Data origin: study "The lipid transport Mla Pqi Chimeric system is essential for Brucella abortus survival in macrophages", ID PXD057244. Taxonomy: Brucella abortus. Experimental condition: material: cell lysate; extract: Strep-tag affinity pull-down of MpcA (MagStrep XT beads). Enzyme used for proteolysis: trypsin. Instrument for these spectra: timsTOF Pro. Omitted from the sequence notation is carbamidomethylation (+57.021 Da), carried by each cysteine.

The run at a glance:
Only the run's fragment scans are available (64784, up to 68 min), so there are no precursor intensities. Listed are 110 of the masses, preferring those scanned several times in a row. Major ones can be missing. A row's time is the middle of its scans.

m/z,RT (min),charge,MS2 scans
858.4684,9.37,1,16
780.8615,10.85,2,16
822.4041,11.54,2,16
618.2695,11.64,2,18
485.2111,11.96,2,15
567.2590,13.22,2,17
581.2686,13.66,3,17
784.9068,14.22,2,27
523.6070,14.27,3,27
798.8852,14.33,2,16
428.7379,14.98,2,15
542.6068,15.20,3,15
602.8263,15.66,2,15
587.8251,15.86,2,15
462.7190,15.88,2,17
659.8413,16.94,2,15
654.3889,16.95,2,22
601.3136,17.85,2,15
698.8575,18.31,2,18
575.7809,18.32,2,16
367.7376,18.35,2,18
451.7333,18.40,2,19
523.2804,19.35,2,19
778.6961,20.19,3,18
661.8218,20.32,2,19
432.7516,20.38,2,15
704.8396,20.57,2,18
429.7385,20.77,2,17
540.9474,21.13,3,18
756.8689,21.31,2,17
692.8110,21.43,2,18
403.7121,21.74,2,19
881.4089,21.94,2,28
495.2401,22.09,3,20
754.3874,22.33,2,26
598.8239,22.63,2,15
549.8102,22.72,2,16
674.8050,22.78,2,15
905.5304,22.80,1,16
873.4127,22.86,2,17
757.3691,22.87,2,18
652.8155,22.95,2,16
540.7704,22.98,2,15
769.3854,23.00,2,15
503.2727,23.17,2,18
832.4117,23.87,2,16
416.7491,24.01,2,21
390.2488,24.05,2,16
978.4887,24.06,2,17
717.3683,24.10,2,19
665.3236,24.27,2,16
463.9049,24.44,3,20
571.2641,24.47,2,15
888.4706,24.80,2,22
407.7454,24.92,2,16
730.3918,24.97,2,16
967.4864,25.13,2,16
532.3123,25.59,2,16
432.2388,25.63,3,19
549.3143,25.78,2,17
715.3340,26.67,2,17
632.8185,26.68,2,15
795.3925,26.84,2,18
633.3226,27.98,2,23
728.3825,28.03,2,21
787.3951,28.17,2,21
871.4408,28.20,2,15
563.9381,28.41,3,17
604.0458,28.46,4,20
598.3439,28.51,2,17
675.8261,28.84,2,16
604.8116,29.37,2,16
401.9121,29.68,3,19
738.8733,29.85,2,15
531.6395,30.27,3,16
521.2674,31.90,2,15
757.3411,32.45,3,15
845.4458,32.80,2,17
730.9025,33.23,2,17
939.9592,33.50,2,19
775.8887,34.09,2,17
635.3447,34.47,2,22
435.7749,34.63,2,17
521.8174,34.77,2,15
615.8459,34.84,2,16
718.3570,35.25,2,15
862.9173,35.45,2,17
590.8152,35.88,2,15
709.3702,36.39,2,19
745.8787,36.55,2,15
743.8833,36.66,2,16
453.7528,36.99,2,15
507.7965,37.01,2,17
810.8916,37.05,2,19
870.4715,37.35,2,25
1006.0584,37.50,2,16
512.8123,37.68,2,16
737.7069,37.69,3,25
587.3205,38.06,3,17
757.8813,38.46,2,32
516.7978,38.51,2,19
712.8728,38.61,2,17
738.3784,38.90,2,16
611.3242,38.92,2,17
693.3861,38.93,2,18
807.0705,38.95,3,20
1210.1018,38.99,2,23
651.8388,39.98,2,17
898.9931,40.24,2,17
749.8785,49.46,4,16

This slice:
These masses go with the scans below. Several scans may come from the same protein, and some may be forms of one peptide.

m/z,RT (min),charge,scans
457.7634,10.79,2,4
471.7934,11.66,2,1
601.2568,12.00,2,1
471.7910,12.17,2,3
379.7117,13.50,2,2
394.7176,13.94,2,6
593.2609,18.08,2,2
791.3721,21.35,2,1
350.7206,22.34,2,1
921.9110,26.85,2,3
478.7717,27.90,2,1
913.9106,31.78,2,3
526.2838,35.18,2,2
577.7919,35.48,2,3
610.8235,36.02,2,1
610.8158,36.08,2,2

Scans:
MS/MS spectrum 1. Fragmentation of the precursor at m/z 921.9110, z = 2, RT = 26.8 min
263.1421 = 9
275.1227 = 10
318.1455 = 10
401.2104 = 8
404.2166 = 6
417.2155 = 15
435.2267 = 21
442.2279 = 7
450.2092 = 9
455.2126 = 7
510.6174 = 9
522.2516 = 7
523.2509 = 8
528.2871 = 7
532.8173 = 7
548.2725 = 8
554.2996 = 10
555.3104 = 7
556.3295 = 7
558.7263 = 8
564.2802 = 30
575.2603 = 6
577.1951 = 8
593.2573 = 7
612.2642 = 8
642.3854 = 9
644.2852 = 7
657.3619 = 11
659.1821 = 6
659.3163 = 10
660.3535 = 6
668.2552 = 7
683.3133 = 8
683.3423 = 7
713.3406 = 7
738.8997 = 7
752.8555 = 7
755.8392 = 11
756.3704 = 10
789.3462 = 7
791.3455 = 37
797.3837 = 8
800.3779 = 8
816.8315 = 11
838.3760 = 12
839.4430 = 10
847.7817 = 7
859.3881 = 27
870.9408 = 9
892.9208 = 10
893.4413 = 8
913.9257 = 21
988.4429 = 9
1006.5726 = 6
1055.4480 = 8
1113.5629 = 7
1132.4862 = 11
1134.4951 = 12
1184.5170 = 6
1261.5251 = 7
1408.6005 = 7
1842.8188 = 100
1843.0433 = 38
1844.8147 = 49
Ranking:
  YVATFEGSEAEM(ox)TYTK (99%)
From: N-acetyltransferase domain-containing protein (BruAb1_1581, Q57BS8)
Annotated peaks:
659.3163 y5
859.3881 y7
988.4429 y8
1132.4862 y10
1261.5251 y11
1408.6005 y12
263.1421 b2
435.2267 b4
1055.4480 b10
1184.5170 b11
417.2155 b4-H2O
564.2802 b5-H2O
1842.8188 parent

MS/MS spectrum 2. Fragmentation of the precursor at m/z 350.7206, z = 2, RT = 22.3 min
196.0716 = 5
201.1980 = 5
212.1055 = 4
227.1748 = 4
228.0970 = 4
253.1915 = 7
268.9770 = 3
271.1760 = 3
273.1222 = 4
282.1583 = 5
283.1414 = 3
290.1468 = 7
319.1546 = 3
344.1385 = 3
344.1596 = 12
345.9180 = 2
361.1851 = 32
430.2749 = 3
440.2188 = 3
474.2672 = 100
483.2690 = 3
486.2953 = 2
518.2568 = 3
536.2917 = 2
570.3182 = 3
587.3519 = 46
Ranking: not identified

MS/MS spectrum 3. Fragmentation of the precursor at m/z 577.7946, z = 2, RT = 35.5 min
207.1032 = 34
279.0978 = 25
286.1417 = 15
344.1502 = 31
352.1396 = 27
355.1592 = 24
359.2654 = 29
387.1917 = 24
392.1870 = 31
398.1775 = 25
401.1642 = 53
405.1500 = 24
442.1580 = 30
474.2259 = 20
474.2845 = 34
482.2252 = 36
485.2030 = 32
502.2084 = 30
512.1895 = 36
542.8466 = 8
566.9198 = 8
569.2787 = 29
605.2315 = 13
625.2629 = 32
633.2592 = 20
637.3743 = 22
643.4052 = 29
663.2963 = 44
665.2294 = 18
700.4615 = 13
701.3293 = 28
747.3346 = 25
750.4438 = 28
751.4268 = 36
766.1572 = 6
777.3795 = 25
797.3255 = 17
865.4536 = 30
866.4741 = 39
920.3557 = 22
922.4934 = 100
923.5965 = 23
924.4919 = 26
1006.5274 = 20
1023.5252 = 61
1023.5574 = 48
Ranking:
  MTGDLDYVLK (99%)
From: Transcriptional regulator, AsnC family (BruAb1_1661, Q57BK4)
Annotated peaks:
359.2654 y3
750.4438 y6
865.4536 y7
922.4934 y8
1023.5252 y9
405.1500 b4
633.2592 b6
1006.5274 y9-NH3
569.2787 parent-NH3++
286.1417 int GDL
387.1917 int TGDL
392.1870 int LDY

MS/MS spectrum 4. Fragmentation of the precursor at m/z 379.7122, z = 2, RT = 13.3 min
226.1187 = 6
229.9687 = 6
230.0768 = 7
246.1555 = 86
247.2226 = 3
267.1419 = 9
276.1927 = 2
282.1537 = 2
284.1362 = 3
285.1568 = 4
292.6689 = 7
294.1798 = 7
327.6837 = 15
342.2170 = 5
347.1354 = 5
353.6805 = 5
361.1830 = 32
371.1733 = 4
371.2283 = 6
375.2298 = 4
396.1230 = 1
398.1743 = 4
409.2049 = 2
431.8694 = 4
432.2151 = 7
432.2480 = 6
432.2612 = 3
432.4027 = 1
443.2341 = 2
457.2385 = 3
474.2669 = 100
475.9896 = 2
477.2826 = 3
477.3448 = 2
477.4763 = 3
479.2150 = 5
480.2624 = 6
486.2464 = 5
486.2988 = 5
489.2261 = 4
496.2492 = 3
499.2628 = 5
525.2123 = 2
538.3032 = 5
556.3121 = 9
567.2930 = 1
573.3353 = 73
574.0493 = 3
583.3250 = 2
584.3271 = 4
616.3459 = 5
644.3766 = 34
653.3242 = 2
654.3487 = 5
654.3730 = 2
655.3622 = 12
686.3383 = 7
Ranking:
  NAVLDAR (99%)
From: N-acetyltransferase domain-containing protein (BruAb1_1581, Q57BS8)
Annotated peaks:
246.1555 y2
361.1830 y3
474.2669 y4
573.3353 y5
644.3766 y6
285.1568 b3
457.2385 y4-NH3
556.3121 y5-NH3
267.1419 b3-H2O

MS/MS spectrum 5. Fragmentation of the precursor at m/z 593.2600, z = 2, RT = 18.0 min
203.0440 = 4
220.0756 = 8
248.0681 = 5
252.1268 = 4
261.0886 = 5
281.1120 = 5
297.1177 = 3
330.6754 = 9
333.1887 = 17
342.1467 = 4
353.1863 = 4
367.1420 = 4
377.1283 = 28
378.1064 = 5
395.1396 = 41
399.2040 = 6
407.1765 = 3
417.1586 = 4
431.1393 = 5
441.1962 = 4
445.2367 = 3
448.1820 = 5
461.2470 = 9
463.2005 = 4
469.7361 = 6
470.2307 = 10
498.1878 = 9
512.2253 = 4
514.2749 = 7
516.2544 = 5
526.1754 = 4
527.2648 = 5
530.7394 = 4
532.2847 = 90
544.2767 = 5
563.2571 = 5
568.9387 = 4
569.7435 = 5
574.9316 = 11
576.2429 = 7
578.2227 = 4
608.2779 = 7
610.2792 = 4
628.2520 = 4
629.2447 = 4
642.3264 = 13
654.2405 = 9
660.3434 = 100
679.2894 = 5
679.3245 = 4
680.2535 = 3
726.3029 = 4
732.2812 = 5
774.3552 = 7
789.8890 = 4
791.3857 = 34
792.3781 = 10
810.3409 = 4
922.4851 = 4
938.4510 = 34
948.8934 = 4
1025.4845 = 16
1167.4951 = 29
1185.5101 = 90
Ranking:
  CSFMQAQASR (99%)
From: N-acetyltransferase domain-containing protein (BruAb1_1581, Q57BS8)
Annotated peaks:
333.1887 y3
461.2470 y4
532.2847 y5
660.3434 y6
330.6754 y6++
791.3857 y7
938.4510 y8
1025.4845 y9
248.0681 b2
395.1396 b3
526.1754 b4
654.2405 b5
514.2749 y5-H2O
642.3264 y6-H2O
774.3552 y7-NH3
377.1283 b3-H2O
220.0756 a2
367.1420 a3
498.1878 a4
1185.5101 parent
407.1765 int FMQ

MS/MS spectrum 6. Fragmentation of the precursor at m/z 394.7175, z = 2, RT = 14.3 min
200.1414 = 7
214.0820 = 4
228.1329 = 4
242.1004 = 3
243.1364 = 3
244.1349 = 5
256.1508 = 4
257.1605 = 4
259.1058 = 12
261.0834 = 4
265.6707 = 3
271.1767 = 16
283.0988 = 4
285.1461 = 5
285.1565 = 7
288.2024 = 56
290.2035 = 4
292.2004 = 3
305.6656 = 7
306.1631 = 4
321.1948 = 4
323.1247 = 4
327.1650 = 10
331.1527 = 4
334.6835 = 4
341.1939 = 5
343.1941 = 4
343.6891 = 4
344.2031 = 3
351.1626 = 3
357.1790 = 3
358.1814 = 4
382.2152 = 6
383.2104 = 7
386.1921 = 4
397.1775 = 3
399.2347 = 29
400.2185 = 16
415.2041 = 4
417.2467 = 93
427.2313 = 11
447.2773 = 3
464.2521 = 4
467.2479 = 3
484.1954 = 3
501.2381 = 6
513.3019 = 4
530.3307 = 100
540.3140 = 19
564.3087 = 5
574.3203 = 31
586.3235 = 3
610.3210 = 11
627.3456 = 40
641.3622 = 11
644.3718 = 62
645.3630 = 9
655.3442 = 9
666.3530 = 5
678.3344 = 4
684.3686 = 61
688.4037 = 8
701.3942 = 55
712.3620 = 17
Ranking:
  SGNIEIR (99%)
From: N-acetyltransferase domain-containing protein (BruAb1_1581, Q57BS8)
Annotated peaks:
288.2024 y2
417.2467 y3
530.3307 y4
265.6707 y4++
644.3718 y5
701.3942 y6
259.1058 b3
501.2381 b5
271.1767 y2-NH3
399.2347 y3-H2O
400.2185 y3-NH3
513.3019 y4-NH3
627.3456 y5-NH3
684.3686 y6-NH3
484.1954 b5-NH3
200.1414 int NI-CO
228.1329 int NI
243.1364 int IE
285.1565 int GNI
357.1790 int NIE

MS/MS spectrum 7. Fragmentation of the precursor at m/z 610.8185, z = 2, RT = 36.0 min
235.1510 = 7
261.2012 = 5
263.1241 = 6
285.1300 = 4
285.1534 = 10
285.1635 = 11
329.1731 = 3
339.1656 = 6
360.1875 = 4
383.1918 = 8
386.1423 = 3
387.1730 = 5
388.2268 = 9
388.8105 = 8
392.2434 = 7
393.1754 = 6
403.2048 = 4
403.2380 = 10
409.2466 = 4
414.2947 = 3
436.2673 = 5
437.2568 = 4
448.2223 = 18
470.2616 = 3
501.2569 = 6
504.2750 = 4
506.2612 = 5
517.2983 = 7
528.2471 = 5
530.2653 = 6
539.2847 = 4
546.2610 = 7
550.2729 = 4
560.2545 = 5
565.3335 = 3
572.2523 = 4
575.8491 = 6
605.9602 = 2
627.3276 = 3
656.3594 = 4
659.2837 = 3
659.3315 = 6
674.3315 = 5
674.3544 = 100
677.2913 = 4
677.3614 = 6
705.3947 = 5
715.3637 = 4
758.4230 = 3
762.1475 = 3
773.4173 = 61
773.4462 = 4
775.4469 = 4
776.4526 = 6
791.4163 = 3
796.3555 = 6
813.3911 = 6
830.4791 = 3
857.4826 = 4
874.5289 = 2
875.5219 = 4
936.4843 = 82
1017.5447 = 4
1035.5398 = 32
Ranking:
  GQVYVPADMLK (99%)
From: Phytoene synthase (BruAb1_0905, Q57DL4)
Annotated peaks:
506.2612 y4
674.3544 y6
773.4173 y7
936.4843 y8
1035.5398 y9
285.1534 b3
448.2223 b4
715.3637 b7
329.1731 y6-NH3++
1017.5447 y9-H2O
530.2653 b5-NH3
813.3911 b8-NH3
360.1875 int YVP
383.1918 int VPAD
528.2471 int PADML

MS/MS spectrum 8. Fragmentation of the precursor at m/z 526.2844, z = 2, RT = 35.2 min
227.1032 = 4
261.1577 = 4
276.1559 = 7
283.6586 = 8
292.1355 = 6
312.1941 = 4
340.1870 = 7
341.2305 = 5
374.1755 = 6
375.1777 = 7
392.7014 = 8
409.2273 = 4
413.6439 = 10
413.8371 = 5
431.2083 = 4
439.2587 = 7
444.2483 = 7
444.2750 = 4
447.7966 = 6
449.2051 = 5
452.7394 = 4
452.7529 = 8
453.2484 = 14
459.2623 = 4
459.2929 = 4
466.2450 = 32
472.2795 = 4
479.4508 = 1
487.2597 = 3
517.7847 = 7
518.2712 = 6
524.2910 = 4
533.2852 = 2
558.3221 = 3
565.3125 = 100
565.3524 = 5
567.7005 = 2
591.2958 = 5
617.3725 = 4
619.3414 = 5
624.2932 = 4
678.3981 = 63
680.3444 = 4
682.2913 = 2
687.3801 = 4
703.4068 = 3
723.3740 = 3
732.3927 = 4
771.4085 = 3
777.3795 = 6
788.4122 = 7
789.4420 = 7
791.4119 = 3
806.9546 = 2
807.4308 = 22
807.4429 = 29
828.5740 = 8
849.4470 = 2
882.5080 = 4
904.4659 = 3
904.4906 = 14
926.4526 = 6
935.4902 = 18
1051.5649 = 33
Ranking:
  FPEIVGAYR (99%)
From: Transcriptional regulator, AsnC family (BruAb1_1661, Q57BK4)
Annotated peaks:
409.2273 y3
466.2450 y4
565.3125 y5
678.3981 y6
807.4308 y7
904.4906 y8
452.7529 y8++
374.1755 b3
487.2597 b4
789.4420 y7-H2O
459.2623 a4
1051.5649 parent
227.1032 int PE
340.1870 int PEI
439.2587 int PEIV

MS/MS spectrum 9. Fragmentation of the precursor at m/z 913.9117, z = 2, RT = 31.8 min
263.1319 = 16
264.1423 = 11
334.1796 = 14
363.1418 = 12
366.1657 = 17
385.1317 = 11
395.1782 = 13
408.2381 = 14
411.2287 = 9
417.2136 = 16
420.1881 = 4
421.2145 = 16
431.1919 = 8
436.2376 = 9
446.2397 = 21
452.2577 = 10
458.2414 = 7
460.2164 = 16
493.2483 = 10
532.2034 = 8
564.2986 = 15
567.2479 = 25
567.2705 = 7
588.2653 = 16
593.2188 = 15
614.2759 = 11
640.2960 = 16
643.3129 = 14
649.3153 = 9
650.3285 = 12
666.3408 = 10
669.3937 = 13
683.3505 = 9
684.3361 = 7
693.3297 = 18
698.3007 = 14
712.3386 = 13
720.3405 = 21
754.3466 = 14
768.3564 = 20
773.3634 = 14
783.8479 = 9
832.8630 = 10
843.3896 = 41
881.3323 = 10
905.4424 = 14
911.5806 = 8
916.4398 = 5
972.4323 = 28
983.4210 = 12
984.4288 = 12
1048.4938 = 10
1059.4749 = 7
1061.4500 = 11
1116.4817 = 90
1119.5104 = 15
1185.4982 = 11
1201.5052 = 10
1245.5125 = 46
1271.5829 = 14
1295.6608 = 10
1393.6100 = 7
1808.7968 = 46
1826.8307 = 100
Relative to scan 1, this peptide measures about 16.00 Da lighter. Moved by the same mass: that scan's y5 to 643.3129, y7 to 843.3896, y8 to 972.4323, y10 to 1116.4817, y11 to 1245.5125.
Ranking:
  YVATFEGSEAEMTYTK (99%)
From: N-acetyltransferase domain-containing protein (BruAb1_1581, Q57BS8)
Annotated peaks:
411.2287 y3
643.3129 y5
843.3896 y7
972.4323 y8
1059.4749 y9
1116.4817 y10
1245.5125 y11
334.1796 b3
768.3564 b7
984.4288 b9
754.3466 y6-H2O
417.2136 b4-H2O
693.3297 b6-H2O
366.1657 int TYT

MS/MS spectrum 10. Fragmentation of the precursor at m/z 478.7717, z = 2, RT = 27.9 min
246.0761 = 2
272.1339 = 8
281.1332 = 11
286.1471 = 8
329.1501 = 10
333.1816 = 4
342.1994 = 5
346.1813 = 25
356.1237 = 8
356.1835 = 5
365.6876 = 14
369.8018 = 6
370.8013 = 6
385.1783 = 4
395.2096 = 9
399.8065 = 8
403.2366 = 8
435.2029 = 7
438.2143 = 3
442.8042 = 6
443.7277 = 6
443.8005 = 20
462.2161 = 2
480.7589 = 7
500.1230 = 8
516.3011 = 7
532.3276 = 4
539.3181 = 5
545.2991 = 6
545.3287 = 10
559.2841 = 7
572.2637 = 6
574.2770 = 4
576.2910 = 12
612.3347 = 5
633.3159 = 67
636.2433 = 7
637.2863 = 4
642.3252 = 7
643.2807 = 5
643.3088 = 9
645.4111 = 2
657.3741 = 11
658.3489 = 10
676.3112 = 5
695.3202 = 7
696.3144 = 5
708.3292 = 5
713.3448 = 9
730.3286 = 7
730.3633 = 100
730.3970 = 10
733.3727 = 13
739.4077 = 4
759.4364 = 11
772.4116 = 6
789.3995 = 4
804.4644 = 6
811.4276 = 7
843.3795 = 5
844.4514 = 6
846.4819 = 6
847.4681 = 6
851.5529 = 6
Ranking:
  LLPGVMGNR (99%)
From: tRNA (guanine-N(1)-)-methyltransferase (trmD, Q57AY4)
Annotated peaks:
346.1813 y3
576.2910 y5
633.3159 y6
730.3633 y7
365.6876 y7++
272.1339 y2-NH3
713.3448 y7-NH3

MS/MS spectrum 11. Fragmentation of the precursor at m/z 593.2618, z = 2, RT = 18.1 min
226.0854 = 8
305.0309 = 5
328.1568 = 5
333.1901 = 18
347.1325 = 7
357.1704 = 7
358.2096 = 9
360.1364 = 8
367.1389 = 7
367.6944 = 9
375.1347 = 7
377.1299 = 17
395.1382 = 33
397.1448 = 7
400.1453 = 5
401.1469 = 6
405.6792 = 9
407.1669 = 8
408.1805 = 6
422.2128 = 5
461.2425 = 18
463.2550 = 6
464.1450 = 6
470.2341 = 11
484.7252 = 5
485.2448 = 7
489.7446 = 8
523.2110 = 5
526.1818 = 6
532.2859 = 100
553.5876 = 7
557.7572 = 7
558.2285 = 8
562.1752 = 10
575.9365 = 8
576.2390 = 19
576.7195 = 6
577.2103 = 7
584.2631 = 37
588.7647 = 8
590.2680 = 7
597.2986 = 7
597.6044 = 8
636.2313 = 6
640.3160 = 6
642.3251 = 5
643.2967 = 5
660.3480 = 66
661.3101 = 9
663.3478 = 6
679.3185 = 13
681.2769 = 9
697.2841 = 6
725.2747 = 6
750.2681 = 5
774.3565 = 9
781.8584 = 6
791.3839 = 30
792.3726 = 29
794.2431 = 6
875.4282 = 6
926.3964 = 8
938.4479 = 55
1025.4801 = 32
The same precursor as scan 5 and at about the same time. Shared peaks include scan 5's b4, y3, y4, y5, y6, y7, y8 and y9.
Ranking:
  CSFMQAQASR (99%)
From: N-acetyltransferase domain-containing protein (BruAb1_1581, Q57BS8)
Annotated peaks:
333.1901 y3
461.2425 y4
532.2859 y5
660.3480 y6
791.3839 y7
938.4479 y8
1025.4801 y9
395.1382 b3
526.1818 b4
725.2747 b6
642.3251 y6-H2O
774.3565 y7-NH3
377.1299 b3-H2O
636.2313 b5-H2O
367.1389 a3
697.2841 a6
584.2631 parent-H2O++

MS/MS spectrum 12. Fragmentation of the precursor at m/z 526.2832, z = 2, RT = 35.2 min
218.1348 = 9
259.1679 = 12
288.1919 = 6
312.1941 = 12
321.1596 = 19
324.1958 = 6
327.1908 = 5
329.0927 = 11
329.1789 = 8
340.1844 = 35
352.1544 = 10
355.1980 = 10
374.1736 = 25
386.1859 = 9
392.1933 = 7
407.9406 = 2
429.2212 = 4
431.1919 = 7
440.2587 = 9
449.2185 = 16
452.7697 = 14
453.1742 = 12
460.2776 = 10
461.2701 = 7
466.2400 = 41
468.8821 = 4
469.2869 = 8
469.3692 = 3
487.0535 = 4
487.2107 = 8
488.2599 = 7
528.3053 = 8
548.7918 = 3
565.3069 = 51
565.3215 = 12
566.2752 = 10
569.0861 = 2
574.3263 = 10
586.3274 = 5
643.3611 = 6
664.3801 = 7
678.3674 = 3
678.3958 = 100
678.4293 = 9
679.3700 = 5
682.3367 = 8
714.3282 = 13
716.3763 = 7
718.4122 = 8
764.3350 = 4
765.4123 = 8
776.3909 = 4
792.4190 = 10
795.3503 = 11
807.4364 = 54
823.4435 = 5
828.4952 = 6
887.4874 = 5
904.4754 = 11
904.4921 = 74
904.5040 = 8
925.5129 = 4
The same precursor as scan 8 and at about the same time. Shared peaks include scan 8's b3, y4, y5, y6, y7 and y8.
Ranking:
  FPEIVGAYR (99%)
From: Transcriptional regulator, AsnC family (BruAb1_1661, Q57BK4)
Annotated peaks:
466.2400 y4
565.3069 y5
678.3958 y6
807.4364 y7
904.4921 y8
374.1736 b3
586.3274 b5
321.1596 y2-NH3
392.1933 y3-NH3
449.2185 y4-NH3

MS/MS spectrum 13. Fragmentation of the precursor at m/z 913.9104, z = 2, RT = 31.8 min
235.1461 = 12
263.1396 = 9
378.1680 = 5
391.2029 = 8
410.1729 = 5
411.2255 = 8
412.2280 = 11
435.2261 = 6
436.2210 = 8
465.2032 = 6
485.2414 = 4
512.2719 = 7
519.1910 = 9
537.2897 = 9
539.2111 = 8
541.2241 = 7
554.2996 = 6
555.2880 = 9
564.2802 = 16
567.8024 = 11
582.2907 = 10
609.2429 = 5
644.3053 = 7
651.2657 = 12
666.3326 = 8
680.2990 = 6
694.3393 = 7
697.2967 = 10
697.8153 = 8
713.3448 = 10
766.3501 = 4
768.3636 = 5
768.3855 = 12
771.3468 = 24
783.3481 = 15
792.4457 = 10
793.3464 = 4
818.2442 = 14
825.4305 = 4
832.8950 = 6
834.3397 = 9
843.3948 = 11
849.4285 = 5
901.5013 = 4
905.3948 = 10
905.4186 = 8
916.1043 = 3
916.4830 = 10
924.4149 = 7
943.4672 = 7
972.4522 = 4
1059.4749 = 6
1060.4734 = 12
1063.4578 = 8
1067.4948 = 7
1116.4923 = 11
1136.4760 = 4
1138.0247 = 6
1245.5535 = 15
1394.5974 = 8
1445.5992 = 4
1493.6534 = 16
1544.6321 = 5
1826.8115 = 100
The same precursor as scan 9 and at about the same time. Recurring here: scan 9's b7, y3, y7, y8, y9 and y10.
Ranking:
  YVATFEGSEAEMTYTK (99%)
From: N-acetyltransferase domain-containing protein (BruAb1_1581, Q57BS8)
Annotated peaks:
411.2255 y3
512.2719 y4
843.3948 y7
972.4522 y8
1059.4749 y9
1116.4923 y10
1245.5535 y11
1493.6534 y13
263.1396 b2
435.2261 b4
582.2907 b5
768.3636 b7
564.2802 b5-H2O
235.1461 a2
554.2996 a5
905.3948 parent-NH3++
1826.8115 parent
378.1680 int TFE

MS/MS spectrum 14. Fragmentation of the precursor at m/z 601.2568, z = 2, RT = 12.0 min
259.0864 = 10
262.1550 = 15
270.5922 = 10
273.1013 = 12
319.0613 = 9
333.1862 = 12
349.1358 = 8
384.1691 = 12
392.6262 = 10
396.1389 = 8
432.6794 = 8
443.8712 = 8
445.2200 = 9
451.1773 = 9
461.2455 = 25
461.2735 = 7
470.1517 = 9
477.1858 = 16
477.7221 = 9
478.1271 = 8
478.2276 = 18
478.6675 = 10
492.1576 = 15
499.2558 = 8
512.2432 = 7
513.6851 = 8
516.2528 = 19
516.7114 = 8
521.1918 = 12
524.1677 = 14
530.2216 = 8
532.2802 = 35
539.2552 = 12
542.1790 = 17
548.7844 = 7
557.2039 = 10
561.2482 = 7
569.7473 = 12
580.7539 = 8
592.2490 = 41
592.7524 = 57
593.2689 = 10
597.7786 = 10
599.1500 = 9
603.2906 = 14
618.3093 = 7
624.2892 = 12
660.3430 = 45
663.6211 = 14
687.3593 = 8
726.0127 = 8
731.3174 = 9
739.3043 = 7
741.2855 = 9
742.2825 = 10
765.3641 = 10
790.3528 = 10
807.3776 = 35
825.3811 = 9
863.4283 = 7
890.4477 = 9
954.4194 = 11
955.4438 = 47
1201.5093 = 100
Compared with scan 11, this peptide measures about 15.99 Da heavier. The peaks in common include that scan's y3, y4, y5 and y6. Shifted by that mass: scan 11's b4 to 542.1790, y7 to 807.3776.
Ranking:
  CSFM(ox)QAQASR (99%)
From: N-acetyltransferase domain-containing protein (BruAb1_1581, Q57BS8)
Annotated peaks:
262.1550 y2
333.1862 y3
461.2455 y4
532.2802 y5
660.3430 y6
807.3776 y7
477.7221 y8++
542.1790 b4
790.3528 y7-NH3
890.4477 y8-CH4SO
512.2432 y9-H2O++
524.1677 b4-H2O
592.2490 parent-H2O++
592.7524 parent-NH3++
1201.5093 parent

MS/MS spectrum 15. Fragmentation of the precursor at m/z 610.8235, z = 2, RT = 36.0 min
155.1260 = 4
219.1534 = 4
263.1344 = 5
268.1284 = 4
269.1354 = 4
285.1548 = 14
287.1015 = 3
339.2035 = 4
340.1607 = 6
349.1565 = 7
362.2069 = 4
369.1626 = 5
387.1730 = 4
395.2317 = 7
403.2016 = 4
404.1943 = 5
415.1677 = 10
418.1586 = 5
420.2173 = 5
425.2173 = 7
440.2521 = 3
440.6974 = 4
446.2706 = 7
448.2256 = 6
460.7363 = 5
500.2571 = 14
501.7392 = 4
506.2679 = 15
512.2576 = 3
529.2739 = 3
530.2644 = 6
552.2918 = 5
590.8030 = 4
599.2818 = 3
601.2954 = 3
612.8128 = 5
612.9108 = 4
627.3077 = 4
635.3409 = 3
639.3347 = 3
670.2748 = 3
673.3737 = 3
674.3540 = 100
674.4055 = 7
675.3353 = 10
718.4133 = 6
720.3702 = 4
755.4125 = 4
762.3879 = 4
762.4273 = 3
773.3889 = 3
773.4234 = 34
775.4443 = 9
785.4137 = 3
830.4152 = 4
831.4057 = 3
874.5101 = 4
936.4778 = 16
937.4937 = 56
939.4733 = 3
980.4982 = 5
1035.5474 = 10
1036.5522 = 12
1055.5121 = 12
The same precursor as scan 7 and at about the same time. The peaks in common include that scan's b3, b4, y4, y6, y7, y8 and y9.
Ranking:
  GQVYVPADMLK (99%)
From: Phytoene synthase (BruAb1_0905, Q57DL4)
Annotated peaks:
506.2679 y4
674.3540 y6
773.4234 y7
936.4778 y8
1035.5474 y9
285.1548 b3
448.2256 b4
830.4152 b8
755.4125 y7-H2O
268.1284 b3-NH3
529.2739 b5-H2O
530.2644 b5-NH3
627.3077 b6-NH3
362.2069 int VYV
415.1677 int PADM
1036.5522 y9 13C

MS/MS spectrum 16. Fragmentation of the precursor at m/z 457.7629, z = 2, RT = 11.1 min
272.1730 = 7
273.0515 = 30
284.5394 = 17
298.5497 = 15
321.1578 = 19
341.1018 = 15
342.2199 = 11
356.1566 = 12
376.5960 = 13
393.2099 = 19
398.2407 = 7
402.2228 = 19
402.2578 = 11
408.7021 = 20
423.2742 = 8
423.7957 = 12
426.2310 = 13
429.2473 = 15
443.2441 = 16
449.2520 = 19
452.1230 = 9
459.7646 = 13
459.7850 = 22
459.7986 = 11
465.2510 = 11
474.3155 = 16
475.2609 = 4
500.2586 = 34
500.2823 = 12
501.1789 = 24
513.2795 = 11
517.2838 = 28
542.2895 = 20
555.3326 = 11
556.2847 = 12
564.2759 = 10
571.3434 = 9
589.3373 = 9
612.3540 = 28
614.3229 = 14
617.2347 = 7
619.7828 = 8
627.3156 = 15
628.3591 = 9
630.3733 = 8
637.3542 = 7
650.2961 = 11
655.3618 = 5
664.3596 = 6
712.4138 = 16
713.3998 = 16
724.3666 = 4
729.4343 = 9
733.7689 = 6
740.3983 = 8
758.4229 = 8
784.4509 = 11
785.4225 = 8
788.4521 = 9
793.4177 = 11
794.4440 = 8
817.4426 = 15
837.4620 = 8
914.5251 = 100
Relative to scan 4, the neutral mass is about 156.10 Da heavier. Shifted by that mass: scan 4's y2 to 402.2578 (y3 here), y3 to 517.2838 (y4 here), y4 to 630.3733 (y5 here), y5 to 729.4343 (y6 here).
Ranking:
  NAVLDARR (80%)
From: N-acetyltransferase domain-containing protein (BruAb1_1581, Q57BS8), if the peptide is right
Annotated peaks:
402.2578 y3
517.2838 y4
630.3733 y5
729.4343 y6
398.2407 b4
740.3983 b7
500.2586 y4-NH3
612.3540 y5-H2O
712.4138 y6-NH3
449.2520 parent-NH3++

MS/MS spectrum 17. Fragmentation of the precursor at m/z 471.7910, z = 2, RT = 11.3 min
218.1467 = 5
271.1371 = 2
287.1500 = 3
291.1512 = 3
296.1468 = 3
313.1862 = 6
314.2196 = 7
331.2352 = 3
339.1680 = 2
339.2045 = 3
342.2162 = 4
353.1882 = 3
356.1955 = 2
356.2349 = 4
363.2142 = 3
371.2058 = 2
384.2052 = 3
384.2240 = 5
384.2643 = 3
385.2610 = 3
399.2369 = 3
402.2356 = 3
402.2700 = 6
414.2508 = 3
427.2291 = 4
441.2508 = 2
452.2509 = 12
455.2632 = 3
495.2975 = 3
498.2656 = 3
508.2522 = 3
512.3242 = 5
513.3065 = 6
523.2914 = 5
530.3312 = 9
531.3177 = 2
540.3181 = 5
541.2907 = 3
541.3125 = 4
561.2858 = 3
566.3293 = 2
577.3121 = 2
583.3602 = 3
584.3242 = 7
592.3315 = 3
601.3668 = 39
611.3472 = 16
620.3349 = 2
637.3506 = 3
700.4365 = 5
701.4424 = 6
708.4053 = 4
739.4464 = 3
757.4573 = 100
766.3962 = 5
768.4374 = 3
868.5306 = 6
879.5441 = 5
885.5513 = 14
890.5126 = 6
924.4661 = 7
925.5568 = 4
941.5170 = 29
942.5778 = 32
Ranking:
  GKGVAQALAK (99%)
From: N-acetyltransferase domain-containing protein (BruAb1_1581, Q57BS8)
Annotated peaks:
218.1467 y2
331.2352 y3
402.2700 y4
530.3312 y5
601.3668 y6
700.4365 y7
757.4573 y8
885.5513 y9
342.2162 b4
541.3125 b6
363.2142 b8++
513.3065 y5-NH3
868.5306 y9-NH3
523.2914 b6-H2O
708.4053 b8-NH3
314.2196 a4
942.5778 parent
313.1862 int QAL
356.1955 int GVAQ
384.2240 int AQAL

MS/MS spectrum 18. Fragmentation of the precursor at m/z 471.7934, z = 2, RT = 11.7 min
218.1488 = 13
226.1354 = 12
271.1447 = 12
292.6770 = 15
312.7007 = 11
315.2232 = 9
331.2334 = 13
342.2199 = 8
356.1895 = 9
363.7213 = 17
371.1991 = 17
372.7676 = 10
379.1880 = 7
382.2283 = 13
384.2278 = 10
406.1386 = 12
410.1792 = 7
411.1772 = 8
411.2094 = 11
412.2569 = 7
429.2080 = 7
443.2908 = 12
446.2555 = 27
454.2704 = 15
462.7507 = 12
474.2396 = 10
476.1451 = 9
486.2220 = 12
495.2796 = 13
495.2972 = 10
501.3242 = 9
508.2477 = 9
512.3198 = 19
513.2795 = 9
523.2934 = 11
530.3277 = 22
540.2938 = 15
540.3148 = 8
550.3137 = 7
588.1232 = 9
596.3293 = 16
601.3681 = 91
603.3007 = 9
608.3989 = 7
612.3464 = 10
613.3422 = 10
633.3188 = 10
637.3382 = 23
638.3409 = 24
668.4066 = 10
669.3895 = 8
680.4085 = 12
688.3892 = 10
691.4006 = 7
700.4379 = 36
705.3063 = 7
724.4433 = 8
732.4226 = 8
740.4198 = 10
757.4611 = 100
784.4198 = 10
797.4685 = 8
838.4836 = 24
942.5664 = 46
The same precursor as scan 17 and at about the same time. Recurring here: scan 17's b4, y2, y3, y5, y6, y7 and y8.
Ranking:
  GKGVAQALAK (99%)
From: N-acetyltransferase domain-containing protein (BruAb1_1581, Q57BS8)
Annotated peaks:
218.1488 y2
331.2334 y3
530.3277 y5
601.3681 y6
700.4379 y7
757.4611 y8
342.2199 b4
612.3464 b7
292.6770 y6-NH3++
740.4198 y8-NH3
523.2934 b6-H2O
384.2278 int AQAL

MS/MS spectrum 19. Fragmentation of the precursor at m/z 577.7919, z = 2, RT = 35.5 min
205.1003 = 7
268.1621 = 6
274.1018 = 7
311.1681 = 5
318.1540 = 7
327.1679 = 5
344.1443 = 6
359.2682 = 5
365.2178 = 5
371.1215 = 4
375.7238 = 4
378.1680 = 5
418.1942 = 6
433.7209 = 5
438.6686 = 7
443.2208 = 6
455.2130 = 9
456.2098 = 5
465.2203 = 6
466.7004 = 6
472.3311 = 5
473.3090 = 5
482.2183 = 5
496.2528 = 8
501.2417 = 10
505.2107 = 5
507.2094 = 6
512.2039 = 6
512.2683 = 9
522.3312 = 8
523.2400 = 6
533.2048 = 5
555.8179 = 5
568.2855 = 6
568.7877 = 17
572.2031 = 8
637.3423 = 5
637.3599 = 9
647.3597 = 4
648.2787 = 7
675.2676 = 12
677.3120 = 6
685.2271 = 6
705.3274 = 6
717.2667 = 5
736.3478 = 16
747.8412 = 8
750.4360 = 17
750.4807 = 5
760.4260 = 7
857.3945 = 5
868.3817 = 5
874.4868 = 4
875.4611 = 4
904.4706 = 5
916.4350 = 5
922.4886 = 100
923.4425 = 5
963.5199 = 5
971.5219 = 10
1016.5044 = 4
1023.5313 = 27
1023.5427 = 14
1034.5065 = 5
The same precursor as scan 3 and at about the same time. Shared peaks include scan 3's y3, y6, y8 and y9.
Ranking:
  MTGDLDYVLK (99%)
From: Transcriptional regulator, AsnC family (BruAb1_1661, Q57BK4)
Annotated peaks:
359.2682 y3
522.3312 y4
637.3599 y5
750.4360 y6
375.7238 y6++
922.4886 y8
1023.5313 y9
512.2683 y9++
904.4706 y8-H2O
205.1003 a2
568.7877 parent-H2O++
274.1018 int TGD
344.1443 int DLD
378.1680 int DYV
507.2094 int DLDY

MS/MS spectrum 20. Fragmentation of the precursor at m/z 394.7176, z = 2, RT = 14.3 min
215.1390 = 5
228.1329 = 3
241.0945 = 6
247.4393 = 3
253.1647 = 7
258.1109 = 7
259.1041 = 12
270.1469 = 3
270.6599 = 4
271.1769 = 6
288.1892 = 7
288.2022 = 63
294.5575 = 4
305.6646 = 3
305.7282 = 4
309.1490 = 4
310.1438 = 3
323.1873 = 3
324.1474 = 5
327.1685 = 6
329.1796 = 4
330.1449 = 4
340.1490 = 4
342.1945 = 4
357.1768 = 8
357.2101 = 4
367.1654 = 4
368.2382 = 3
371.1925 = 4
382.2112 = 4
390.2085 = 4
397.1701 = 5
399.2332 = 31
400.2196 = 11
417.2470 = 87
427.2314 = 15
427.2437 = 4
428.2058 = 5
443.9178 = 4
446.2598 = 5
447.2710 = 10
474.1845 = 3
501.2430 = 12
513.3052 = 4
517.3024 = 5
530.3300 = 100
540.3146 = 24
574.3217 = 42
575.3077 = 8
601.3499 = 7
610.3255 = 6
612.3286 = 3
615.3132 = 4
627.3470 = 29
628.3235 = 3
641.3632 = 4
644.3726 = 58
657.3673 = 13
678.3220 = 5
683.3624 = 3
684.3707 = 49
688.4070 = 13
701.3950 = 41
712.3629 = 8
The same precursor as scan 6 and at about the same time. The peaks in common include that scan's b3, y2, y3, y4, y5 and y6.
Ranking:
  SGNIEIR (99%)
From: N-acetyltransferase domain-containing protein (BruAb1_1581, Q57BS8)
Annotated peaks:
288.2022 y2
417.2470 y3
530.3300 y4
644.3726 y5
701.3950 y6
259.1041 b3
271.1769 y2-NH3
399.2332 y3-H2O
400.2196 y3-NH3
513.3052 y4-NH3
627.3470 y5-NH3
684.3707 y6-NH3
342.1945 y6-H2O++
241.0945 b3-H2O
228.1329 int NI
357.1768 int NIE

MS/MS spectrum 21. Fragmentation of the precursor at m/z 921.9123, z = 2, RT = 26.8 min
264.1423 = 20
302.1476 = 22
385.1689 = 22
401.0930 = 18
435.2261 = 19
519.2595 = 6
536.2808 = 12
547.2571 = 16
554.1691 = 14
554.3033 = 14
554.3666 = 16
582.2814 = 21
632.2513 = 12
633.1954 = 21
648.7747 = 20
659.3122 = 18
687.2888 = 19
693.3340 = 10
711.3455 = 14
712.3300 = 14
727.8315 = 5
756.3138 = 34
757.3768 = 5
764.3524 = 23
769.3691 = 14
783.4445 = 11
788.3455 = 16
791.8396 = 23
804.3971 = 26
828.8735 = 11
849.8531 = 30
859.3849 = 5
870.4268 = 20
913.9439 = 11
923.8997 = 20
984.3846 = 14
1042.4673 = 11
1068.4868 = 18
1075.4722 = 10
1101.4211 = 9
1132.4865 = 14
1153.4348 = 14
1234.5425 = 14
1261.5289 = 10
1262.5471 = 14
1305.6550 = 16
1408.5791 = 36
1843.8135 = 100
The same precursor as scan 1 and at about the same time. The peaks in common include scan 1's b4, y5, y7, y10, y11 and y12.
Ranking:
  YVATFEGSEAEM(ox)TYTK (90%)
From: N-acetyltransferase domain-containing protein (BruAb1_1581, Q57BS8)
Annotated peaks:
659.3122 y5
788.3455 y6
859.3849 y7
1075.4722 y9
1132.4865 y10
1261.5289 y11
1408.5791 y12
435.2261 b4
582.2814 b5
711.3455 b6
1068.4868 y10-CH4SO
693.3340 b6-H2O
554.3033 a5

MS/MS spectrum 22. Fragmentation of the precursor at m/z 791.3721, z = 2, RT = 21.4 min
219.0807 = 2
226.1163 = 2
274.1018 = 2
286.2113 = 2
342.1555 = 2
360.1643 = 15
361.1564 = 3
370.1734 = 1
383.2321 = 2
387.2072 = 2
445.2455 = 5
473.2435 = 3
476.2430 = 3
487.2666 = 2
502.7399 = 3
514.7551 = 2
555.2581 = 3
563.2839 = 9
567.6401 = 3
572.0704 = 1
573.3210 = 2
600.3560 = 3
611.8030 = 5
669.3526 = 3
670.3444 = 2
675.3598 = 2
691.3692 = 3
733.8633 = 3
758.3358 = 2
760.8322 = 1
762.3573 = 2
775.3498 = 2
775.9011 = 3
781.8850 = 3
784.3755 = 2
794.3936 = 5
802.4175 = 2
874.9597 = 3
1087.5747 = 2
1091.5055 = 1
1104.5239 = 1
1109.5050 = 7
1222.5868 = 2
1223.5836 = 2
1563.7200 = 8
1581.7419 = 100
Ranking:
  DMLLSSEDKSATER (90%)
From: Phytoene synthase (BruAb1_0905, Q57DL4)
Annotated peaks:
476.2430 y4
563.2839 y5
691.3692 y6
1109.5050 y10
555.2581 y10++
1222.5868 y11
611.8030 y11++
733.8633 y13++
360.1643 b3
473.2435 b4
502.7399 y9-H2O++
1091.5055 y10-H2O
758.3358 b7-H2O
219.0807 a2
445.2455 a4
1581.7419 parent
1223.5836 y11 13C

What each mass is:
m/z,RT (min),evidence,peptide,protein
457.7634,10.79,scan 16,NAVLDARR (uncertain),"N-acetyltransferase domain-containing protein (Q57BS8), if the peptide is right"
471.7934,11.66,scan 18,GKGVAQALAK,N-acetyltransferase domain-containing protein (Q57BS8)
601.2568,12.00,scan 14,CSFM(ox)QAQASR,N-acetyltransferase domain-containing protein (Q57BS8)
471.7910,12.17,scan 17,GKGVAQALAK,N-acetyltransferase domain-containing protein (Q57BS8)
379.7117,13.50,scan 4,NAVLDAR,N-acetyltransferase domain-containing protein (Q57BS8)
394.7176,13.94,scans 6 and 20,SGNIEIR,N-acetyltransferase domain-containing protein (Q57BS8)
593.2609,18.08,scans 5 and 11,CSFMQAQASR,N-acetyltransferase domain-containing protein (Q57BS8)
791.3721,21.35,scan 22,DMLLSSEDKSATER,Phytoene synthase (Q57DL4)
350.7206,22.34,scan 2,unassigned,-
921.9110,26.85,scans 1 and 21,YVATFEGSEAEM(ox)TYTK,N-acetyltransferase domain-containing protein (Q57BS8)
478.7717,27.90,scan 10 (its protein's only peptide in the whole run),LLPGVMGNR,trmD (rests on one peptide)
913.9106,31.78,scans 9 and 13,YVATFEGSEAEMTYTK,N-acetyltransferase domain-containing protein (Q57BS8)
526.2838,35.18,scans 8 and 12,FPEIVGAYR,"Transcriptional regulator, AsnC family (Q57BK4)"
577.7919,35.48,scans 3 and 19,MTGDLDYVLK,"Transcriptional regulator, AsnC family (Q57BK4)"
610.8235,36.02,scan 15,GQVYVPADMLK,Phytoene synthase (Q57DL4)
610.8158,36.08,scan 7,GQVYVPADMLK,Phytoene synthase (Q57DL4)

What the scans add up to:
- Scans 1, 4, 5, 6, 9, 11, 13, 14, 17, 18, 20 and 21: 5 peptides of N-acetyltransferase domain-containing protein (BruAb1_1581, Q57BS8). These scans cover residues 2-8, 18-33, 52-68 and 78-87 of its 97 residues. Scan 16 may belong here too.
- Scans 3, 8, 12 and 19: 2 peptides of Transcriptional regulator, AsnC family (BruAb1_1661, Q57BK4). These scans cover residues 93-111 of its 156 residues.
- Scans 7, 15 and 22: 2 peptides of Phytoene synthase (BruAb1_0905, Q57DL4). These scans cover residues 175-185 and 192-205 of its 277 residues.